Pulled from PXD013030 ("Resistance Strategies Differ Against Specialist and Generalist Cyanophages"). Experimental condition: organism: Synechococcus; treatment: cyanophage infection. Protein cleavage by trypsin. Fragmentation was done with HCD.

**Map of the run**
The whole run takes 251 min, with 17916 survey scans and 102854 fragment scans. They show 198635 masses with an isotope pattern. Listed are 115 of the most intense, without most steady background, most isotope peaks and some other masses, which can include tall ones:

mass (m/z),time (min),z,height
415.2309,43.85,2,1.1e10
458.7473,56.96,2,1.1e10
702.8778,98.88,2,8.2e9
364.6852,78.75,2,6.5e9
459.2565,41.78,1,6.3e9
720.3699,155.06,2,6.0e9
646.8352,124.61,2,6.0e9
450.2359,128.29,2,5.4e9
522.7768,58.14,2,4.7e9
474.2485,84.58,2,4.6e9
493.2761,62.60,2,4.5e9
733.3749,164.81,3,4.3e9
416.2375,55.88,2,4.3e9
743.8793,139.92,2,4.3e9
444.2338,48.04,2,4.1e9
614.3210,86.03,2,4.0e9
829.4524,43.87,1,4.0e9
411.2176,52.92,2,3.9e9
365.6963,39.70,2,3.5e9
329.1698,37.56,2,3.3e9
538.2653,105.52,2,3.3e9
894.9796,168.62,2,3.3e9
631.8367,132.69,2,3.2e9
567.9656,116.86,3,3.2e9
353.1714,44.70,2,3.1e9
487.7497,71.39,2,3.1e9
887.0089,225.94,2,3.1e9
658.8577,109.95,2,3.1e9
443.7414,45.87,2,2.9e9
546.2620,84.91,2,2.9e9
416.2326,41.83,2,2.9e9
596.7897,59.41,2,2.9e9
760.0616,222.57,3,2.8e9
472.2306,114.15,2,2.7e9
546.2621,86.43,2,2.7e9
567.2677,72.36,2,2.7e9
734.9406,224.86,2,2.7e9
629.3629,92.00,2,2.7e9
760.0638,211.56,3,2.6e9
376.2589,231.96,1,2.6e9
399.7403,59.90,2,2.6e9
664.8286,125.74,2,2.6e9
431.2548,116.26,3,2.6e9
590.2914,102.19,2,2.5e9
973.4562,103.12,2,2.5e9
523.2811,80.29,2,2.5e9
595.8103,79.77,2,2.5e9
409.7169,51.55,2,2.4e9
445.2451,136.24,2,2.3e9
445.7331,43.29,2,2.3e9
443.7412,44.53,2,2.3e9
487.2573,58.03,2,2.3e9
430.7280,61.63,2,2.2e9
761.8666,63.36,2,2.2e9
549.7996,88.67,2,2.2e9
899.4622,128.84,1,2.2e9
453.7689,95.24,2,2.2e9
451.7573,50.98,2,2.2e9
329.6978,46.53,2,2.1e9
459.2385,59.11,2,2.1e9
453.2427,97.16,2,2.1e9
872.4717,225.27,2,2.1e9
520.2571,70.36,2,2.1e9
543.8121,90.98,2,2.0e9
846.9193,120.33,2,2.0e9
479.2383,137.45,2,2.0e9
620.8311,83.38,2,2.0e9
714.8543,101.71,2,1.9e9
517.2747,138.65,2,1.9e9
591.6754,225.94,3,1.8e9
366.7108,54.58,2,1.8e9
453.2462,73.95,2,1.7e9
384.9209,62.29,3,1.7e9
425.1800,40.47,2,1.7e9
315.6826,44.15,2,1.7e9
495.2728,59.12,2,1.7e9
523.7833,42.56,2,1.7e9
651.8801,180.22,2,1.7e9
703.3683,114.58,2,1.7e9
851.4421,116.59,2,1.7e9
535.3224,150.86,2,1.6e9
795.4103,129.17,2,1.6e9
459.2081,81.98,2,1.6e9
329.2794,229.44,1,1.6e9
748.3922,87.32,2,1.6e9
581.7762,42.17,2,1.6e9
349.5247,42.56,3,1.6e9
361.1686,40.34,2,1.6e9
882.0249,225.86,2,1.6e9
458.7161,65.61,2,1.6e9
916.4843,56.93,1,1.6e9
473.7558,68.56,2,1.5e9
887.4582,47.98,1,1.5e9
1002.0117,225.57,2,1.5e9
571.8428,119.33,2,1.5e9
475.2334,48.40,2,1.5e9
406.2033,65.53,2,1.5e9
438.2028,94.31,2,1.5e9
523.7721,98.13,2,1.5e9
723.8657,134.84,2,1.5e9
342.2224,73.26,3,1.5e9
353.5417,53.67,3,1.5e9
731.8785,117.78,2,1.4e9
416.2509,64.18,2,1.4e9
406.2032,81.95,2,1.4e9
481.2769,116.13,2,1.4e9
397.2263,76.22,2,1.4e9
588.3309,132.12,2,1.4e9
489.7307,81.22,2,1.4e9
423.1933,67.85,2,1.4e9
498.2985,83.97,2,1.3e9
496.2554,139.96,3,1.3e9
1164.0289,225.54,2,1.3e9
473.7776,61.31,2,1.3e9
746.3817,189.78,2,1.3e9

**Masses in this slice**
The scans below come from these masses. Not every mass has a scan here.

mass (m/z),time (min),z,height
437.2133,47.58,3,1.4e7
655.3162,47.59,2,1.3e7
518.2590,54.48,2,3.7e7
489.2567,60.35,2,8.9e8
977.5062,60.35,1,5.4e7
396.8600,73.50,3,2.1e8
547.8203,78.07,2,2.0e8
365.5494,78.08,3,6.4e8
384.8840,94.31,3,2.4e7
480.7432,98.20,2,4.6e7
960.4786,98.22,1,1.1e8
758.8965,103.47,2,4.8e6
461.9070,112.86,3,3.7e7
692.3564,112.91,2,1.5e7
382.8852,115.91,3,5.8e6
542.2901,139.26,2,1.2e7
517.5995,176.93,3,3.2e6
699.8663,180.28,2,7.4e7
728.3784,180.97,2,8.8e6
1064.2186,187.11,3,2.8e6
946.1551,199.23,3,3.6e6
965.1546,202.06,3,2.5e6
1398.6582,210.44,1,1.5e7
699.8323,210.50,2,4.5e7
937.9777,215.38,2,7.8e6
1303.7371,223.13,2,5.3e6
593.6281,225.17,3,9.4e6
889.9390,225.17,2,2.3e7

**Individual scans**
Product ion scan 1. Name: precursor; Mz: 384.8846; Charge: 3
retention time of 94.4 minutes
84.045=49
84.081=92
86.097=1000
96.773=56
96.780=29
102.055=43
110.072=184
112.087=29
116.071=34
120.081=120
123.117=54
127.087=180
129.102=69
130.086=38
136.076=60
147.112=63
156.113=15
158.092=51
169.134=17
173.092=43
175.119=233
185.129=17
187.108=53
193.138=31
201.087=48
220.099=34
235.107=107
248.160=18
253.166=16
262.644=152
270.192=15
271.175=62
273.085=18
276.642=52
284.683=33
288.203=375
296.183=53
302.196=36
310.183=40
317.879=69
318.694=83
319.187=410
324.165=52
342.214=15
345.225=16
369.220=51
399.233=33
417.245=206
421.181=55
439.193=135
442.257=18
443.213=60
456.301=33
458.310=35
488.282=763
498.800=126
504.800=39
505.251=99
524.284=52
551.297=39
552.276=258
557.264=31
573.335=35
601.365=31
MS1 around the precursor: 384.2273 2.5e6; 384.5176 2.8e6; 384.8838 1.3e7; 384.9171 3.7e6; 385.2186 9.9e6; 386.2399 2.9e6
Leading candidate: HK[+58.0055]DLIAEIR 70% or something unlisted 30%
Fragment matches: imm L/I at 86.097, y4 at 488.282, y2 at 288.203, b4 at 552.276, y1 at 175.119, y3 at 417.245, imm H at 110.072, b3 at 439.193, y2-NH3 at 271.175, b3-H2O at 421.181, b4(2+) at 276.642, b2 at 324.165, a4 at 524.284, y1-NH3 at 158.092, imm E-H2O at 84.045, int. AE at 201.087, int. AE-CO at 173.092, imm E at 102.055, b3(2+) at 220.099, y3-H2O at 399.233, y5 at 601.365, imm R-NH3 at 112.087, int. IA at 185.129, y2-H2O at 270.192

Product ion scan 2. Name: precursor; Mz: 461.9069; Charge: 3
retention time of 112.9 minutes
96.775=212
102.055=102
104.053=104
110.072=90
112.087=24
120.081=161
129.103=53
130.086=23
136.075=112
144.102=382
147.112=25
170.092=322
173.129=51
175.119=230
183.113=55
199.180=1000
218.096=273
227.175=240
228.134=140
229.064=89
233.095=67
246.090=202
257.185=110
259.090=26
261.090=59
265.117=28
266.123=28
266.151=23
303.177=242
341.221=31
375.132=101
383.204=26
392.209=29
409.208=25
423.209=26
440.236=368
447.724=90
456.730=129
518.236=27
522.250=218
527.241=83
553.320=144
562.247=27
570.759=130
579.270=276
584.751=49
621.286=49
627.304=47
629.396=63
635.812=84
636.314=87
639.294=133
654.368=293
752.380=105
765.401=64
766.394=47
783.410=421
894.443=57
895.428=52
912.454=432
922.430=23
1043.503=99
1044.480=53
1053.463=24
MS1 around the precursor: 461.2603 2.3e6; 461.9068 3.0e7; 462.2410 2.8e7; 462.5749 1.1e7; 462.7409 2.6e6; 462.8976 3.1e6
Leading candidate: LLNMEETLHQR 99%
Fragment matches: a2 at 199.180, y7 at 912.454, y6 at 783.410, y3 at 440.236, y5 at 654.368, y9(2+) at 579.270, int. NM-CO at 218.096, y2 at 303.177, b2 at 227.175, y1 at 175.119, y8(2+) at 522.250, int. NM at 246.090, y4 at 553.320, int. LN at 228.134, y9-NH3(2+) at 570.759, y7(2+) at 456.730, imm M at 104.053, imm E at 102.055, int. NME at 375.132, y7-H2O(2+) at 447.724, imm H at 110.072, y10(2+) isotope at 636.314, y10(2+) at 635.812, int. ME-CO at 233.095, y6-H2O at 765.401, int. ME at 261.090, y7-H2O at 894.443, y7-NH3 at 895.428, y10-NH3(2+) at 627.304, b3 at 341.221, y6(2+) at 392.209, int. HQ at 266.123, int. EE at 259.090, y6-H2O(2+) at 383.204, y3-NH3 at 423.209, imm R-NH3 at 112.087

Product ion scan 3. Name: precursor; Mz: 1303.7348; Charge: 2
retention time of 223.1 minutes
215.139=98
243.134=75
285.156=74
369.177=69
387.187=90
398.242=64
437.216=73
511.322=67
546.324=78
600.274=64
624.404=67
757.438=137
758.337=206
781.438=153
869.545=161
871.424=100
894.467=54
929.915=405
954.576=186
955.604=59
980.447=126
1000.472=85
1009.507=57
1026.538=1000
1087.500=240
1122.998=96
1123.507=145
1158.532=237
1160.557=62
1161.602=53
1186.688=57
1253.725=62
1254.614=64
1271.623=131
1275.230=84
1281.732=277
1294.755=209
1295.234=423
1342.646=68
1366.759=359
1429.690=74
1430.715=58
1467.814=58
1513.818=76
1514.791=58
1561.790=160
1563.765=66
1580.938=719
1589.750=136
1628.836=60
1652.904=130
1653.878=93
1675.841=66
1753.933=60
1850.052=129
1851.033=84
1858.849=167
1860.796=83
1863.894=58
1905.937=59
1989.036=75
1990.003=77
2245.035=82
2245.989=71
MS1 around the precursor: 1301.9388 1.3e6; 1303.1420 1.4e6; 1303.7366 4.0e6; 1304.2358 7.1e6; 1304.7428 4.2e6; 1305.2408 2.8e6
Leading candidate: no confident match

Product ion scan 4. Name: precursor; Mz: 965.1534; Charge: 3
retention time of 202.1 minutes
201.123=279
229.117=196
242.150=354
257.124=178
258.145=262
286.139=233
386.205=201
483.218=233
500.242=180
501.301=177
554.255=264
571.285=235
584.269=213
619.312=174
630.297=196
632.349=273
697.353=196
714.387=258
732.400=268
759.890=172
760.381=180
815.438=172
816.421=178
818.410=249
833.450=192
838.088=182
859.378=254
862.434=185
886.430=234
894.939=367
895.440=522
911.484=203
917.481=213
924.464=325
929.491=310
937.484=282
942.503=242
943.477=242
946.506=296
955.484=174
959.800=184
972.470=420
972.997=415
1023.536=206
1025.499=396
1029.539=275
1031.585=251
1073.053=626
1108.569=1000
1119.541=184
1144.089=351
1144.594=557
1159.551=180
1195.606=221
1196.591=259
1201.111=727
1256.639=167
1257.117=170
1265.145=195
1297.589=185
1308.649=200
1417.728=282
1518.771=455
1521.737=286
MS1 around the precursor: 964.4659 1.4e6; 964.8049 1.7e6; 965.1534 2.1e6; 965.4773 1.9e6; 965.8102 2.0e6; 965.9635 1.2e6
Leading candidate: K[+58.0055]QTGGDDVLFGTVTNGDVAEAIEAATKK 35% or something unlisted 65%
Fragment matches: b9 at 972.470, b8 at 859.378, y10 at 1031.585, b12-H2O(2+) at 630.297, b10 at 1119.541, y5-NH3 at 501.301

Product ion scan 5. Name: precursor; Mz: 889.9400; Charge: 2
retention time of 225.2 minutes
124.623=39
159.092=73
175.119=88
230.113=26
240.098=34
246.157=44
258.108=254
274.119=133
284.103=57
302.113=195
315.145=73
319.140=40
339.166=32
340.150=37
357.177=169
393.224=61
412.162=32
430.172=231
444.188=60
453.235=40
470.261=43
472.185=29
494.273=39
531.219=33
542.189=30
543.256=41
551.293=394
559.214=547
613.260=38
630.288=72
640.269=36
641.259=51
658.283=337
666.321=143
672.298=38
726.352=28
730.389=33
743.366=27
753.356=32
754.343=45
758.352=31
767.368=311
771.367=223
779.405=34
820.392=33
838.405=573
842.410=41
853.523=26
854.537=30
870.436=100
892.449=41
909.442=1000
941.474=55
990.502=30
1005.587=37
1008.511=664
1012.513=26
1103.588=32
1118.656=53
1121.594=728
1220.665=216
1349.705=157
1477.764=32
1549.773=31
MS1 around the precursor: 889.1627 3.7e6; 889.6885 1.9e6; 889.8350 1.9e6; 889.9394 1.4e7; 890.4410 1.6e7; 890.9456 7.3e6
Leading candidate: no confident match

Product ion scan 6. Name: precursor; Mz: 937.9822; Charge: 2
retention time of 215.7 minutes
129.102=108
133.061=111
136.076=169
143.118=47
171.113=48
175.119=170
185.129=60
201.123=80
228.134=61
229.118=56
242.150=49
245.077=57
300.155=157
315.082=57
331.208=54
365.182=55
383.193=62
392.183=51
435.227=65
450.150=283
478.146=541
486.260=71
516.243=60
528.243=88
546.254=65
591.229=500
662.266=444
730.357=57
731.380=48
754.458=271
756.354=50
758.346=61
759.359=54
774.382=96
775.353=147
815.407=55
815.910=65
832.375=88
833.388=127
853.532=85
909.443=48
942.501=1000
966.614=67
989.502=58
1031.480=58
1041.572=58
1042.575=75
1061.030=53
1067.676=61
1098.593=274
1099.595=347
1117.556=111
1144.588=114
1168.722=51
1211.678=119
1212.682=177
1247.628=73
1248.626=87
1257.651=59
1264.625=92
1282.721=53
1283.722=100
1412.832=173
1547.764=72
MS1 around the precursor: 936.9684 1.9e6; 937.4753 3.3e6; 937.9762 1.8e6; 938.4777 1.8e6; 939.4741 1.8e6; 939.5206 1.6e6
Leading candidate: not identified

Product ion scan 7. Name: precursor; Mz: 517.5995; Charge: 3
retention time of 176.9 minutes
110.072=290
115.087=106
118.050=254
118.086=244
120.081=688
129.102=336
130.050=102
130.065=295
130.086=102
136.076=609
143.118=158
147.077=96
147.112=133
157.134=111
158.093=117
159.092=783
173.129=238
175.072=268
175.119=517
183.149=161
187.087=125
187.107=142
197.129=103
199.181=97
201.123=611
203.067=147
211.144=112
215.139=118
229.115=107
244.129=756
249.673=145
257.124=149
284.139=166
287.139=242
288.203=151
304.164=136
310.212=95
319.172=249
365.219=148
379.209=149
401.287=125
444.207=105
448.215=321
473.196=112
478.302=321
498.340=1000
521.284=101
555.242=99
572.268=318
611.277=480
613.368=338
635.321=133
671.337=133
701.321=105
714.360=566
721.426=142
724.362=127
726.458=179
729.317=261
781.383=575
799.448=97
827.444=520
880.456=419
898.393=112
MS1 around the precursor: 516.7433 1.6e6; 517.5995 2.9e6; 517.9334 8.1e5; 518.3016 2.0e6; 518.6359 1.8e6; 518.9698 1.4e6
Leading candidate: no reliable match

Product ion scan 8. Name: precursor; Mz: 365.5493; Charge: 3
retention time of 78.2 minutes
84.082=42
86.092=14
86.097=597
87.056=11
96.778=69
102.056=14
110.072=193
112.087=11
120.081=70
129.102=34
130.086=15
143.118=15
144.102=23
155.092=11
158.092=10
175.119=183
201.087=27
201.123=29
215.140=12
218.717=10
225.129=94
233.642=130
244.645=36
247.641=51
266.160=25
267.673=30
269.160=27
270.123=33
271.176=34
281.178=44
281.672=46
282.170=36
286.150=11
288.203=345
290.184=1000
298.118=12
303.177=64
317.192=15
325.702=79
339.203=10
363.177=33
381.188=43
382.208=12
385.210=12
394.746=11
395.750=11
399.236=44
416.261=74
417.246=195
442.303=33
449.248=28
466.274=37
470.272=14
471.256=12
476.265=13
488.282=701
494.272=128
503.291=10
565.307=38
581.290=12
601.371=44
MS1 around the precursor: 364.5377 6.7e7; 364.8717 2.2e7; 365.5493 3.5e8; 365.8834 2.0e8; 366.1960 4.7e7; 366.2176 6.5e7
Leading candidate: HKDLIAEIR 99%
Fragment matches: y4 at 488.282, imm L/I at 86.097, y2 at 288.203, y3 at 417.246, imm H at 110.072, y1 at 175.119, b4 at 494.272, b4(2+) at 247.641, y3-H2O at 399.236, y5 at 601.371, b3 at 381.188, imm K-NH3 at 84.082, a4 at 466.274, y4(2+) at 244.645, y2-NH3 at 271.176, b3-H2O at 363.177, int. AE at 201.087, b2 at 266.160, imm E at 102.056, y4-H2O at 470.272, b4-H2O at 476.265, y4-NH3 at 471.256, imm R-NH3 at 112.087, y1-NH3 at 158.092

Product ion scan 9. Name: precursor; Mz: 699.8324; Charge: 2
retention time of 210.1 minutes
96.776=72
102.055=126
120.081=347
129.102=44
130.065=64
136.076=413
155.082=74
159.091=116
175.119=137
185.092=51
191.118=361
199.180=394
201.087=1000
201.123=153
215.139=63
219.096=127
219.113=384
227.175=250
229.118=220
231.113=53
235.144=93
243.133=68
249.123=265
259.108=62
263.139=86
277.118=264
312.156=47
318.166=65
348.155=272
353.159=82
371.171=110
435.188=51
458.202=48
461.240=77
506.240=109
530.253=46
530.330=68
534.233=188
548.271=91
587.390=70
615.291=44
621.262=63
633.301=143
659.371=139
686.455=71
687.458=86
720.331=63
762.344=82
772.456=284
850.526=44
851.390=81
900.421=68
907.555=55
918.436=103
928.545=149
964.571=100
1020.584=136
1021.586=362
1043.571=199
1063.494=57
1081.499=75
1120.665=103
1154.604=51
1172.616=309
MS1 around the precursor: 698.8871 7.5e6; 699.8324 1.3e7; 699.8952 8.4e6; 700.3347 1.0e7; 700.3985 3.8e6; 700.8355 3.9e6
Leading candidate: AFELSPSWYVEA 99%
Fragment matches: y2-H2O at 201.087, imm Y at 136.076, b2 at 219.113, a2 at 191.118, imm F at 120.081, b3 at 348.155, int. PSWY at 534.233, int. PSWYV at 633.301, y2 at 219.096, imm E at 102.055, imm W at 159.091, int. PSW at 371.171, b8 at 918.436, b5 at 548.271, int. PSWYVE at 762.344, int. PSW-H2O at 353.159, y7 at 851.390, b4 at 461.240, b9 at 1081.499, b8-H2O at 900.421, y3 at 318.166, b9-H2O at 1063.494, int. SPSW at 458.202

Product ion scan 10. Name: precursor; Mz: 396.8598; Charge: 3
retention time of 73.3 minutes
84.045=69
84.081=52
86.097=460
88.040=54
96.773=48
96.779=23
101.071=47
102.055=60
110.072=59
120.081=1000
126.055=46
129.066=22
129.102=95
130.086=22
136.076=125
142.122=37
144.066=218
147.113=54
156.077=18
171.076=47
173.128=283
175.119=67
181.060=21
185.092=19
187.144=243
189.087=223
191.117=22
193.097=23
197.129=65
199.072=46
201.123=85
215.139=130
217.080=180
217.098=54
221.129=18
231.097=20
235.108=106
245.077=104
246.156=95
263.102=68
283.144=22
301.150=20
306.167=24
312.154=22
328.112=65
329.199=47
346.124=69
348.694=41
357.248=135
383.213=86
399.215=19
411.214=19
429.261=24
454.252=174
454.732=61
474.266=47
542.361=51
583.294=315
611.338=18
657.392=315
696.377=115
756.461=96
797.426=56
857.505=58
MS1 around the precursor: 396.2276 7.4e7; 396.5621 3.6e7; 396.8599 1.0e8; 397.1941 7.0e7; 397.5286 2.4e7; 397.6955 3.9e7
Leading candidate: no peptide assigned

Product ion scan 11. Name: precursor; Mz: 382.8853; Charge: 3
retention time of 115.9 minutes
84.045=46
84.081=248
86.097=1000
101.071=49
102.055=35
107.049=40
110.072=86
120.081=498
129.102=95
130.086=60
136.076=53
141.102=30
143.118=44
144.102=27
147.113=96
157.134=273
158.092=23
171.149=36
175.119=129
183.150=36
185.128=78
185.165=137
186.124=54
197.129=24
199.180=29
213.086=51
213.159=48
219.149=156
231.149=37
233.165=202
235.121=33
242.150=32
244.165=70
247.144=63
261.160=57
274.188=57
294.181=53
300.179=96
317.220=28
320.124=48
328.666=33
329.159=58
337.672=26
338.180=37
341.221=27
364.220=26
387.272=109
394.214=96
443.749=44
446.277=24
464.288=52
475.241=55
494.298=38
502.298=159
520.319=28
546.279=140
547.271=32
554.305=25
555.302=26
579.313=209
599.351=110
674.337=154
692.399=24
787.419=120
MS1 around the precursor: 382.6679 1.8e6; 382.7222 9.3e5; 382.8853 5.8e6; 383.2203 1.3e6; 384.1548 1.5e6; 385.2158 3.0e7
Leading candidate: LFVLQAHYR 99%
Fragment matches: imm L/I at 86.097, imm F at 120.081, a2 at 233.165, int. FV-CO at 219.149, y5 at 674.337, y4 at 546.279, int. VL-CO at 185.165, y1 at 175.119, y6 at 787.419, y6(2+) at 394.214, imm H at 110.072, int. FV at 247.144, y5-NH3(2+) at 329.159, b2 at 261.160, y3 at 475.241, imm Y at 136.076, imm Q at 101.071, int. VL at 213.159, imm Q-NH3 at 84.045, y7(2+) at 443.749, y2 at 338.180, int. LQ at 242.150, int. VLQ at 341.221, y5(2+) at 337.672, y1-NH3 at 158.092

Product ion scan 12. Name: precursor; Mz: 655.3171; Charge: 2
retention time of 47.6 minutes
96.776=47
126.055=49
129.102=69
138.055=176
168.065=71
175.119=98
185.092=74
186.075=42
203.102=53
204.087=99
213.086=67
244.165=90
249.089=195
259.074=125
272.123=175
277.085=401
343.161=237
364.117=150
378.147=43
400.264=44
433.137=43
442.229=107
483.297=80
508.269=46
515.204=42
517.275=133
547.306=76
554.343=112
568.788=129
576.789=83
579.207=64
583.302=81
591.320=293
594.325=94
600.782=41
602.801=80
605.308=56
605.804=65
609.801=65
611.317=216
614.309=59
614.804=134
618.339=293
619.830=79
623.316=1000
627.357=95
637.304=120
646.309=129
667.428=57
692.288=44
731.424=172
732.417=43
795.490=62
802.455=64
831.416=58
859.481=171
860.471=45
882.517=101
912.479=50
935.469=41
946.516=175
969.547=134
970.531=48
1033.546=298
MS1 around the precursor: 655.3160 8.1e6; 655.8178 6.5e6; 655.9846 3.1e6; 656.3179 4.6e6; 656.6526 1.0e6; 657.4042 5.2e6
Leading candidate: M[+15.9949]ESSGAIAM[+15.9949]RPK 99%
Fragment matches: p-CH4SO(2+) at 623.316, b2 at 277.085, y10 at 1033.546, y5 at 618.339, a2 at 249.089, y9 at 946.516, y6 at 731.424, y8 at 859.481, b3 at 364.117, y10-CH4SO at 969.547, y10(2+) at 517.275, p-H2O(2+) at 646.309, b2-H2O at 259.074, y5-CH4SO at 554.343, y9-CH4SO at 882.517, y2 at 244.165, y4 at 547.306, y1-H2O at 129.102, b2-CH4SO at 213.086, y7 at 802.455, b6 at 579.207, y6-CH4SO at 667.428, y10-H2O(2+) at 508.269, y3 at 400.264, b7 at 692.288, b4-H2O at 433.137

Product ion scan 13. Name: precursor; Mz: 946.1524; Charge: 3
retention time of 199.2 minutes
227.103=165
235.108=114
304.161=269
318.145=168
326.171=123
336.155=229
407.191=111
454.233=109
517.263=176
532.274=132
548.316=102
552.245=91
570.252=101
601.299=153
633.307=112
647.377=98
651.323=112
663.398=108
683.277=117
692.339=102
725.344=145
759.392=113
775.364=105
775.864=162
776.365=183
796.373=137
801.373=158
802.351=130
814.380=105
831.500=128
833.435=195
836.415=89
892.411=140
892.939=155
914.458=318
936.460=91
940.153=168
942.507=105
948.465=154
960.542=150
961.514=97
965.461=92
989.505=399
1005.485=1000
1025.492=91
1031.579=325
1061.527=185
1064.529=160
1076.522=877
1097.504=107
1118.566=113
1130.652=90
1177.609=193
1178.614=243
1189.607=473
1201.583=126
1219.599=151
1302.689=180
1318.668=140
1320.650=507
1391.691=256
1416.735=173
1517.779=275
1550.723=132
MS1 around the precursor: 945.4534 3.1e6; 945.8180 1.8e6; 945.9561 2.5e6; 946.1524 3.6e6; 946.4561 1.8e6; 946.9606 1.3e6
Leading candidate: KQTGGDDVLFGTVTNGDVAEAIEAATKK isolated at M+1 90%
Fragment matches: y10 at 1031.579, b9 at 914.458, y15 at 1517.779, b10 at 1061.527, y13 at 1302.689, y14 at 1416.735, p-NH3(3+) at 940.153, b8 at 801.373, b12-H2O(2+) at 601.299, b12 at 1219.599, y9 at 960.542, b13 at 1318.668, y8 at 831.500, b12-H2O at 1201.583, b11 at 1118.566, y15(2+) at 759.392, b13-NH3(2+) at 651.323, b5-H2O at 454.233, y9-H2O at 942.507, b6-NH3 at 570.252, y6 at 647.377, y19(2+) at 961.514, y11 at 1130.652

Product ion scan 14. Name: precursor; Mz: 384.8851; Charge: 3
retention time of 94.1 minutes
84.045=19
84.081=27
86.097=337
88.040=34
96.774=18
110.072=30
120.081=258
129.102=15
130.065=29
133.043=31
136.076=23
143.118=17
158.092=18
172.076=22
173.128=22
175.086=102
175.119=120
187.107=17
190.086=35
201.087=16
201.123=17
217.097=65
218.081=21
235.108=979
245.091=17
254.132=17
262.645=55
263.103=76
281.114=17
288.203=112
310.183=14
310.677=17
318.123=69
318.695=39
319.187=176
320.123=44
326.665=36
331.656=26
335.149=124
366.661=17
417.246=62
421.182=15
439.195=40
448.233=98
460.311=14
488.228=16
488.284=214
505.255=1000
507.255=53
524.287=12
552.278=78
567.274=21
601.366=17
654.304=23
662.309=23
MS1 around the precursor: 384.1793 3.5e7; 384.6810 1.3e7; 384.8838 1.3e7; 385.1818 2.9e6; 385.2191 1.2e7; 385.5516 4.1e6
Against scan 8, this peptide measures about 58.01 Da heavier. Shared peaks include that scan's y1, y2, y3, y4 and y5. Moved by the same mass: scan 8's b3 to 439.195, b4 to 552.278.
Leading candidate: HK[+58.0055]DLIAEIR 70% or something unlisted 30%
Fragment matches: imm L/I at 86.097, y4 at 488.284, y1 at 175.119, y2 at 288.203, b4 at 552.278, y3 at 417.246, b3 at 439.195, imm D at 88.040, imm H at 110.072, imm E-H2O at 84.045, y1-NH3 at 158.092, y5 at 601.366, b3-H2O at 421.182, a4 at 524.287

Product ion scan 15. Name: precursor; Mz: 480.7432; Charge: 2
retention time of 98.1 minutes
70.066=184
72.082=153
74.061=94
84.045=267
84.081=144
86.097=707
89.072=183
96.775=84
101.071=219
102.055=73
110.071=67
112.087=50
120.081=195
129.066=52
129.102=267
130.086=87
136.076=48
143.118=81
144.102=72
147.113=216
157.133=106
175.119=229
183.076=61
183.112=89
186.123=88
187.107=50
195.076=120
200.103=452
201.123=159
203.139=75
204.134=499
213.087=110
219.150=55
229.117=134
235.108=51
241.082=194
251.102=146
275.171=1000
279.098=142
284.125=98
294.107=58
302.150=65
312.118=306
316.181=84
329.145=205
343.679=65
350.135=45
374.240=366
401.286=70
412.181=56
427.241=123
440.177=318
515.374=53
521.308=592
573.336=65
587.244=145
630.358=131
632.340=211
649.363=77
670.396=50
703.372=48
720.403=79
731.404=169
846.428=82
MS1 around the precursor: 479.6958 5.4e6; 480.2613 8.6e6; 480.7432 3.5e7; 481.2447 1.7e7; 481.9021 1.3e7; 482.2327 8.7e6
Leading candidate: [-17.0265]-QEAQFVAGK 99%
Fragment matches: y3 at 275.171, y5 at 521.308, y2 at 204.134, int. AQ at 200.103, y4 at 374.240, b4 at 440.177, b3 at 312.118, y1-H2O at 129.102, a1 at 84.045, imm Q at 101.071, y1 at 147.113, y6-NH3 at 632.340, int. EAQ at 329.145, imm F at 120.081, b2 at 241.082, imm V at 72.082, b5 at 587.244, imm K-NH3 at 84.081, a2 at 213.087, a3 at 284.125, y2-H2O at 186.123, y1-NH3 at 130.086, y7 at 720.403, y6 at 649.363, imm E at 102.055, b3-H2O at 294.107, a4 at 412.181, int. AG at 129.066, y2-NH3 at 187.107, y7-NH3 at 703.372

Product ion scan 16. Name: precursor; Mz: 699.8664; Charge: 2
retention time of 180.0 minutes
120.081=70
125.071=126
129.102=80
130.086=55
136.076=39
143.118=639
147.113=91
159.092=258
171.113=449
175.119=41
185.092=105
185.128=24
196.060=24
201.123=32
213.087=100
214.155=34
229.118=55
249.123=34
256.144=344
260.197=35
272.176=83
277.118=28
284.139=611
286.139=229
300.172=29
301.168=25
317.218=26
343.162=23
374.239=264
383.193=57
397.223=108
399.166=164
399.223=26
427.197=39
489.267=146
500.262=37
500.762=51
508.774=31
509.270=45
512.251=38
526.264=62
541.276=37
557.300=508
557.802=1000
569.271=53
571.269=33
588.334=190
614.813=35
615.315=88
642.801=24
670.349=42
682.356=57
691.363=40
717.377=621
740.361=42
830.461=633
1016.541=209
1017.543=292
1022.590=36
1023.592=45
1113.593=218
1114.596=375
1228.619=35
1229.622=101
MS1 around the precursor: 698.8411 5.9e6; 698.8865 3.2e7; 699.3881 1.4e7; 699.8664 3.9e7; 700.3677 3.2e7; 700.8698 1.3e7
Leading candidate: GLDPWIEVDGGIK 50% or GLDPWIEVDGGLK 50%
Fragment matches, assuming the first: a2 at 143.118, y8 at 830.461, y7 at 717.377, int. PW at 284.139, y10(2+) at 557.300, b2 at 171.113, int. PW-CO at 256.144, y4 at 374.239, imm W at 159.092, b3 at 286.139, y10 at 1113.593, y9 at 1016.541, y6 at 588.334, int. DPW at 399.166, y5 at 489.267, int. PWI at 397.223, int. DP-CO at 185.092, int. DP at 213.087, y1 at 147.113, int. WI-CO at 272.176, y1-H2O at 129.102, int. PWIE at 526.264, b6 at 682.356, b4 at 383.193, y1-NH3 at 130.086, int. LD at 229.118, b5 at 569.271, int. PWIEVD at 740.361, int. LDPW at 512.251, a5 at 541.276, y9-NH3(2+) at 500.262, y11(2+) at 614.813, y11 at 1228.619, y2 at 260.197, int. LD-CO at 201.123, y9(2+) at 508.774, int. WI at 300.172, y3 at 317.218, int. DGGI at 343.162

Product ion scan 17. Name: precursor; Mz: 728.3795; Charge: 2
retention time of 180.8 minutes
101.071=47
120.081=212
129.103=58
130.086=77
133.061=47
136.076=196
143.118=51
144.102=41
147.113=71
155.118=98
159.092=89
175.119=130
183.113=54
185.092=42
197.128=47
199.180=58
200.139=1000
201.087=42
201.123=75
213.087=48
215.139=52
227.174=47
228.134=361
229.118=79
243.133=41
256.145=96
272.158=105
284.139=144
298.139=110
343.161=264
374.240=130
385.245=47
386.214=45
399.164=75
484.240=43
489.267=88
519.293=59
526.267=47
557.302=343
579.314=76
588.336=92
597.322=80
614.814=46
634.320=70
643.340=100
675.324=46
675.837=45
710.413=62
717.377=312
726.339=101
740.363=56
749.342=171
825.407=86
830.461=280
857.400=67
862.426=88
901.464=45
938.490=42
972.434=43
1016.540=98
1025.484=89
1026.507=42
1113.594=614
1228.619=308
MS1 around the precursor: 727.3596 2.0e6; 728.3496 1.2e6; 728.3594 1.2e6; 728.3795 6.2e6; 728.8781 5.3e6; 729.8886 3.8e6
Leading candidate: [+57.0215]-GLDPWIEVDGGIK 35% or [+57.0215]-GLDPWIEVDGGLK 35% or something unlisted 30%
Fragment matches, assuming the first: a2 at 200.139, y10 at 1113.594, b2 at 228.134, y10(2+) at 557.302, y7 at 717.377, y11 at 1228.619, y8 at 830.461, b3 at 343.161, int. PW at 284.139, y4 at 374.240, y9 at 1016.540, int. PW-CO at 256.145, y6 at 588.336, imm W at 159.092, y5 at 489.267, int. LD at 229.118, y1-NH3 at 130.086, int. LD-CO at 201.123, int. DPW at 399.164, y1 at 147.113, y1-H2O at 129.103, int. PWIEVD at 740.363, int. IE-CO at 215.139, int. DP at 213.087, int. PWIE at 526.267, y11(2+) at 614.814, int. DP-CO at 185.092, int. IE at 243.133

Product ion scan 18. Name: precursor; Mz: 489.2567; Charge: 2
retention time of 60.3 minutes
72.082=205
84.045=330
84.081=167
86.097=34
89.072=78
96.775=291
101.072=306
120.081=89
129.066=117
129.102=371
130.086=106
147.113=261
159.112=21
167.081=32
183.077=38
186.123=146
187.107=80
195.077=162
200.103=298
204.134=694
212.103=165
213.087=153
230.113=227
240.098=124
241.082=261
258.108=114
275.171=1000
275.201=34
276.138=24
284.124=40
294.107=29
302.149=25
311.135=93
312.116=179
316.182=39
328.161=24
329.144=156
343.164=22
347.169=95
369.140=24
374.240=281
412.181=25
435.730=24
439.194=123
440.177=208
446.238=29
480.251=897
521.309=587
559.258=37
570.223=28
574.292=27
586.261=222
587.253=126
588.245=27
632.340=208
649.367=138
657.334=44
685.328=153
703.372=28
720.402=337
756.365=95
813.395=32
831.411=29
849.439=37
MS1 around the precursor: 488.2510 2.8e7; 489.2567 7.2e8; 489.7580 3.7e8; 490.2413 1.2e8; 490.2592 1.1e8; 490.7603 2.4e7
Compared with scan 15, this peptide measures about 17.03 Da heavier. The peaks in common include scan 15's y1, y2, y3, y4, y5, y6 and y7. Moved by the same mass: that scan's b2 to 258.108, b3 to 329.144.
Leading candidate: QEAQFVAGK 99%
Fragment matches: y3 at 275.171, p-H2O(2+) at 480.251, y2 at 204.134, y5 at 521.309, y1-H2O at 129.102, y7 at 720.402, imm E-H2O at 84.045, a1 at 101.072, int. AQ at 200.103, y4 at 374.240, y1 at 147.113, b2-NH3 at 241.082, a2 at 230.113, b5-H2O at 586.261, b4-NH3 at 440.177, y6-NH3 at 632.340, imm V at 72.082, b3-NH3 at 312.116, imm K-NH3 at 84.081, b3 at 329.144, b6-H2O at 685.328, y2-H2O at 186.123, y6 at 649.367, b2-H2O at 240.098, b4-H2O at 439.194, int. AG at 129.066, b2 at 258.108, y1-NH3 at 130.086, b7-H2O at 756.365, int. AQF at 347.169, b3-H2O at 311.135, imm F at 120.081, y2-NH3 at 187.107, y8 at 849.439, b8-H2O at 813.395, int. AQFV at 446.238, y7-NH3 at 703.372

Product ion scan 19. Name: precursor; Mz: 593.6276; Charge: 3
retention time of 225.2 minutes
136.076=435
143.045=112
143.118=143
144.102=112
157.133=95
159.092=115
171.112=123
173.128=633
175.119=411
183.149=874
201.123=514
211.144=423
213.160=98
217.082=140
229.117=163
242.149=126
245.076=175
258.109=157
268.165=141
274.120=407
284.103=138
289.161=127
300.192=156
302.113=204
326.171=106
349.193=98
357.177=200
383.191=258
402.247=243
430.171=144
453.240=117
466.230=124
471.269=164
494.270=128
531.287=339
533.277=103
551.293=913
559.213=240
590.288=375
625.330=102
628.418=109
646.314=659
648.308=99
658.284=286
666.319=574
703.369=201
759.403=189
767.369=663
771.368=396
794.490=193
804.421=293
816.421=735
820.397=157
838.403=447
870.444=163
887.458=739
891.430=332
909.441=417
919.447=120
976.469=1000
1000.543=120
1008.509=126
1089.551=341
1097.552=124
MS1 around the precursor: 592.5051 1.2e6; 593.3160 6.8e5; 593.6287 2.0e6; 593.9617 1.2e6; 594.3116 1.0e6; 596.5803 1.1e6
Leading candidate: none found

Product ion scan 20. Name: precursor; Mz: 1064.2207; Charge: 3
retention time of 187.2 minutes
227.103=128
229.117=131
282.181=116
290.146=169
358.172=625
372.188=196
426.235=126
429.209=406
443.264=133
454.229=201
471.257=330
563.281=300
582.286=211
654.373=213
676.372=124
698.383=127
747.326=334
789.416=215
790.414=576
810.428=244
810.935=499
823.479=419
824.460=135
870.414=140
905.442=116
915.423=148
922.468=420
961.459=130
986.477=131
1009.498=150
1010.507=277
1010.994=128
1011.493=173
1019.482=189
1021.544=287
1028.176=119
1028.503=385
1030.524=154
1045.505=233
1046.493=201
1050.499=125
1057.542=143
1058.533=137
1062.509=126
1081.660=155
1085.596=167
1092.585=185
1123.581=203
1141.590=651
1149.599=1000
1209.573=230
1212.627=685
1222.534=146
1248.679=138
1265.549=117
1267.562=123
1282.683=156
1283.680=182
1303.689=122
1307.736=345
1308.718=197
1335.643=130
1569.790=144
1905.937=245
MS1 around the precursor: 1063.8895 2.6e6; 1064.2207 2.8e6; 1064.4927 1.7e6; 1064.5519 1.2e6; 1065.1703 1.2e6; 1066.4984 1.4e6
Leading candidate: no reliable match

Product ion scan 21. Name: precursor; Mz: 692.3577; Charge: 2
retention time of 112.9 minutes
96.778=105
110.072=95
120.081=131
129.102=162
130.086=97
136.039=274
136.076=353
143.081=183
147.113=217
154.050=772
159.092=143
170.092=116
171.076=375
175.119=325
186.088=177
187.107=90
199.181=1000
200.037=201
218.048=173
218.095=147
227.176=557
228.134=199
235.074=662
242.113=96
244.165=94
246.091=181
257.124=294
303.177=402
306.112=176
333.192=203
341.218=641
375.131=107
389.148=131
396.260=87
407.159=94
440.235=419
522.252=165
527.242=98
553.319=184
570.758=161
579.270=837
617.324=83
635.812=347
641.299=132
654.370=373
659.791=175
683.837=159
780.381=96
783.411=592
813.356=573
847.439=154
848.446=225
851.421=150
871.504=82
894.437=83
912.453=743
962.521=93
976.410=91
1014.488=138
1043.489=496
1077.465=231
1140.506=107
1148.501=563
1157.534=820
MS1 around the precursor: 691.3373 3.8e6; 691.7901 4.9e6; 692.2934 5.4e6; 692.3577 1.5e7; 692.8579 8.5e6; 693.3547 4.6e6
The same neutral mass as scan 2, at another charge and at about the same time. Shared peaks include scan 2's y3, y4, y5, y6, y7, y8(2+), y9(2+) and y10(2+).
Leading candidate: LLNMEETLHQR 99%
Fragment matches: a2 at 199.181, y9(2+) at 579.270, y9 at 1157.534, y7 at 912.453, b3 at 341.218, y6 at 783.411, b2 at 227.176, y8 at 1043.489, y3 at 440.235, y2 at 303.177, y5 at 654.370, y10(2+) at 635.812, y1 at 175.119, int. LN at 228.134, y4 at 553.319, int. NM at 246.091, y8(2+) at 522.252, y9-NH3(2+) at 570.758, p-NH3(2+) at 683.837, int. NM-CO at 218.095, y9-NH3 at 1140.506, int. NME at 375.131, imm H at 110.072, y7-H2O at 894.437

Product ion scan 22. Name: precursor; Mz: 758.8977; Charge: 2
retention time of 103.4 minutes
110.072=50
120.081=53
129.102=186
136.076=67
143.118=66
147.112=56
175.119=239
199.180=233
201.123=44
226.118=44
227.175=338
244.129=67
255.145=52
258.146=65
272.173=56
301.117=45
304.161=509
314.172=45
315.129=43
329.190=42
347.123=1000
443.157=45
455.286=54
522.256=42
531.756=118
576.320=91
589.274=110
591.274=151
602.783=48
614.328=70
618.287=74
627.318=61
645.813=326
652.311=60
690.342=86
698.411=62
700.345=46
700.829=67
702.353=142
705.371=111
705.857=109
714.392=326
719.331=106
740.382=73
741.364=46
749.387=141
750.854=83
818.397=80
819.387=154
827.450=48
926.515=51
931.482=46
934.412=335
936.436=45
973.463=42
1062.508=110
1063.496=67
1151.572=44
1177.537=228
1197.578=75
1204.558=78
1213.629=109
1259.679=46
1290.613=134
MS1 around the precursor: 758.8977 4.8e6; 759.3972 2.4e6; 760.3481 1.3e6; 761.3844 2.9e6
Leading candidate: no reliable match

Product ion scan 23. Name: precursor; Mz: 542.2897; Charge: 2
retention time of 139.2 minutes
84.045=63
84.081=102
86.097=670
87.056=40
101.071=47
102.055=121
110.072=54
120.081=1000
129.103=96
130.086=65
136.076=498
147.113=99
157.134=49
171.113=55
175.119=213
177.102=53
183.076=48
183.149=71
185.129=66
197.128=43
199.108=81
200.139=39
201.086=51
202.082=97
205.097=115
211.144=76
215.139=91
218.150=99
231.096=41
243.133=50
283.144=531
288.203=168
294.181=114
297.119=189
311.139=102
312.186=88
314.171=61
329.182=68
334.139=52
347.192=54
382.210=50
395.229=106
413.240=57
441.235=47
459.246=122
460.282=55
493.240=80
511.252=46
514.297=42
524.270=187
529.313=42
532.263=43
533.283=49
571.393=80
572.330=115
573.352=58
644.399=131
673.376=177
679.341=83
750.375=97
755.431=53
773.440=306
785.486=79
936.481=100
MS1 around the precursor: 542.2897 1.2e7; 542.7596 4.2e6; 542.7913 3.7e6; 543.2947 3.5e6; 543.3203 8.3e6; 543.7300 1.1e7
Leading candidate: FYEALLEAK 99%
Fragment matches: imm F at 120.081, imm L/I at 86.097, a2 at 283.144, imm Y at 136.076, y7 at 773.440, y6 at 644.399, imm E at 102.055, imm K-NH3 at 84.081, b2 at 311.139, y1 at 147.113, y2 at 218.150, y1-H2O at 129.103, int. LE-CO at 215.139, y3-H2O at 329.182, int. AL at 185.129, y1-NH3 at 130.086, imm E-H2O at 84.045, int. EAL at 314.171, y3 at 347.192, y7-H2O at 755.431, int. EA at 201.086, int. LE at 243.133, p-H2O(2+) at 533.283, int. AL-CO at 157.134, int. EA-H2O at 183.076, y2-H2O at 200.139

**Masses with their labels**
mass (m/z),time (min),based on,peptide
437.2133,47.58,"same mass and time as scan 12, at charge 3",M[+15.9949]ESSGAIAM[+15.9949]RPK
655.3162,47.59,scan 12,M[+15.9949]ESSGAIAM[+15.9949]RPK
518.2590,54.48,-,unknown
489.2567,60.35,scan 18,QEAQFVAGK
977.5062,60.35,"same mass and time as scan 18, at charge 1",QEAQFVAGK
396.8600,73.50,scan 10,unknown
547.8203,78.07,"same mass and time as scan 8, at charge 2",HKDLIAEIR
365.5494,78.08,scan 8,HKDLIAEIR
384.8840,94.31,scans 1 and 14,HK[+58.0055]DLIAEIR (uncertain)
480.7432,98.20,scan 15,[-17.0265]-QEAQFVAGK
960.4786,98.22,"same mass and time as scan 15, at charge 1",[-17.0265]-QEAQFVAGK
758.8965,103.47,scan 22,unknown
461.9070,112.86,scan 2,LLNMEETLHQR
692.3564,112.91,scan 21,LLNMEETLHQR
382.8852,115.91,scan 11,LFVLQAHYR
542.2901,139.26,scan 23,FYEALLEAK
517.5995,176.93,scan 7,unknown
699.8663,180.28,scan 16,GLDPWIEVDGGIK (I or L uncertain)
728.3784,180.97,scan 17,[+57.0215]-GLDPWIEVDGGIK (only a guess)
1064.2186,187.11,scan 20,unknown
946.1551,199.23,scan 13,KQTGGDDVLFGTVTNGDVAEAIEAATKK isolated at M+1
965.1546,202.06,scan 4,K[+58.0055]QTGGDDVLFGTVTNGDVAEAIEAATKK (only a guess)
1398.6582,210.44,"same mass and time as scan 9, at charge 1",AFELSPSWYVEA
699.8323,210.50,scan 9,AFELSPSWYVEA
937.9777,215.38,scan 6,unknown
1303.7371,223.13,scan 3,unknown
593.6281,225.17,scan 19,unknown
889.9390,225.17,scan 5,unknown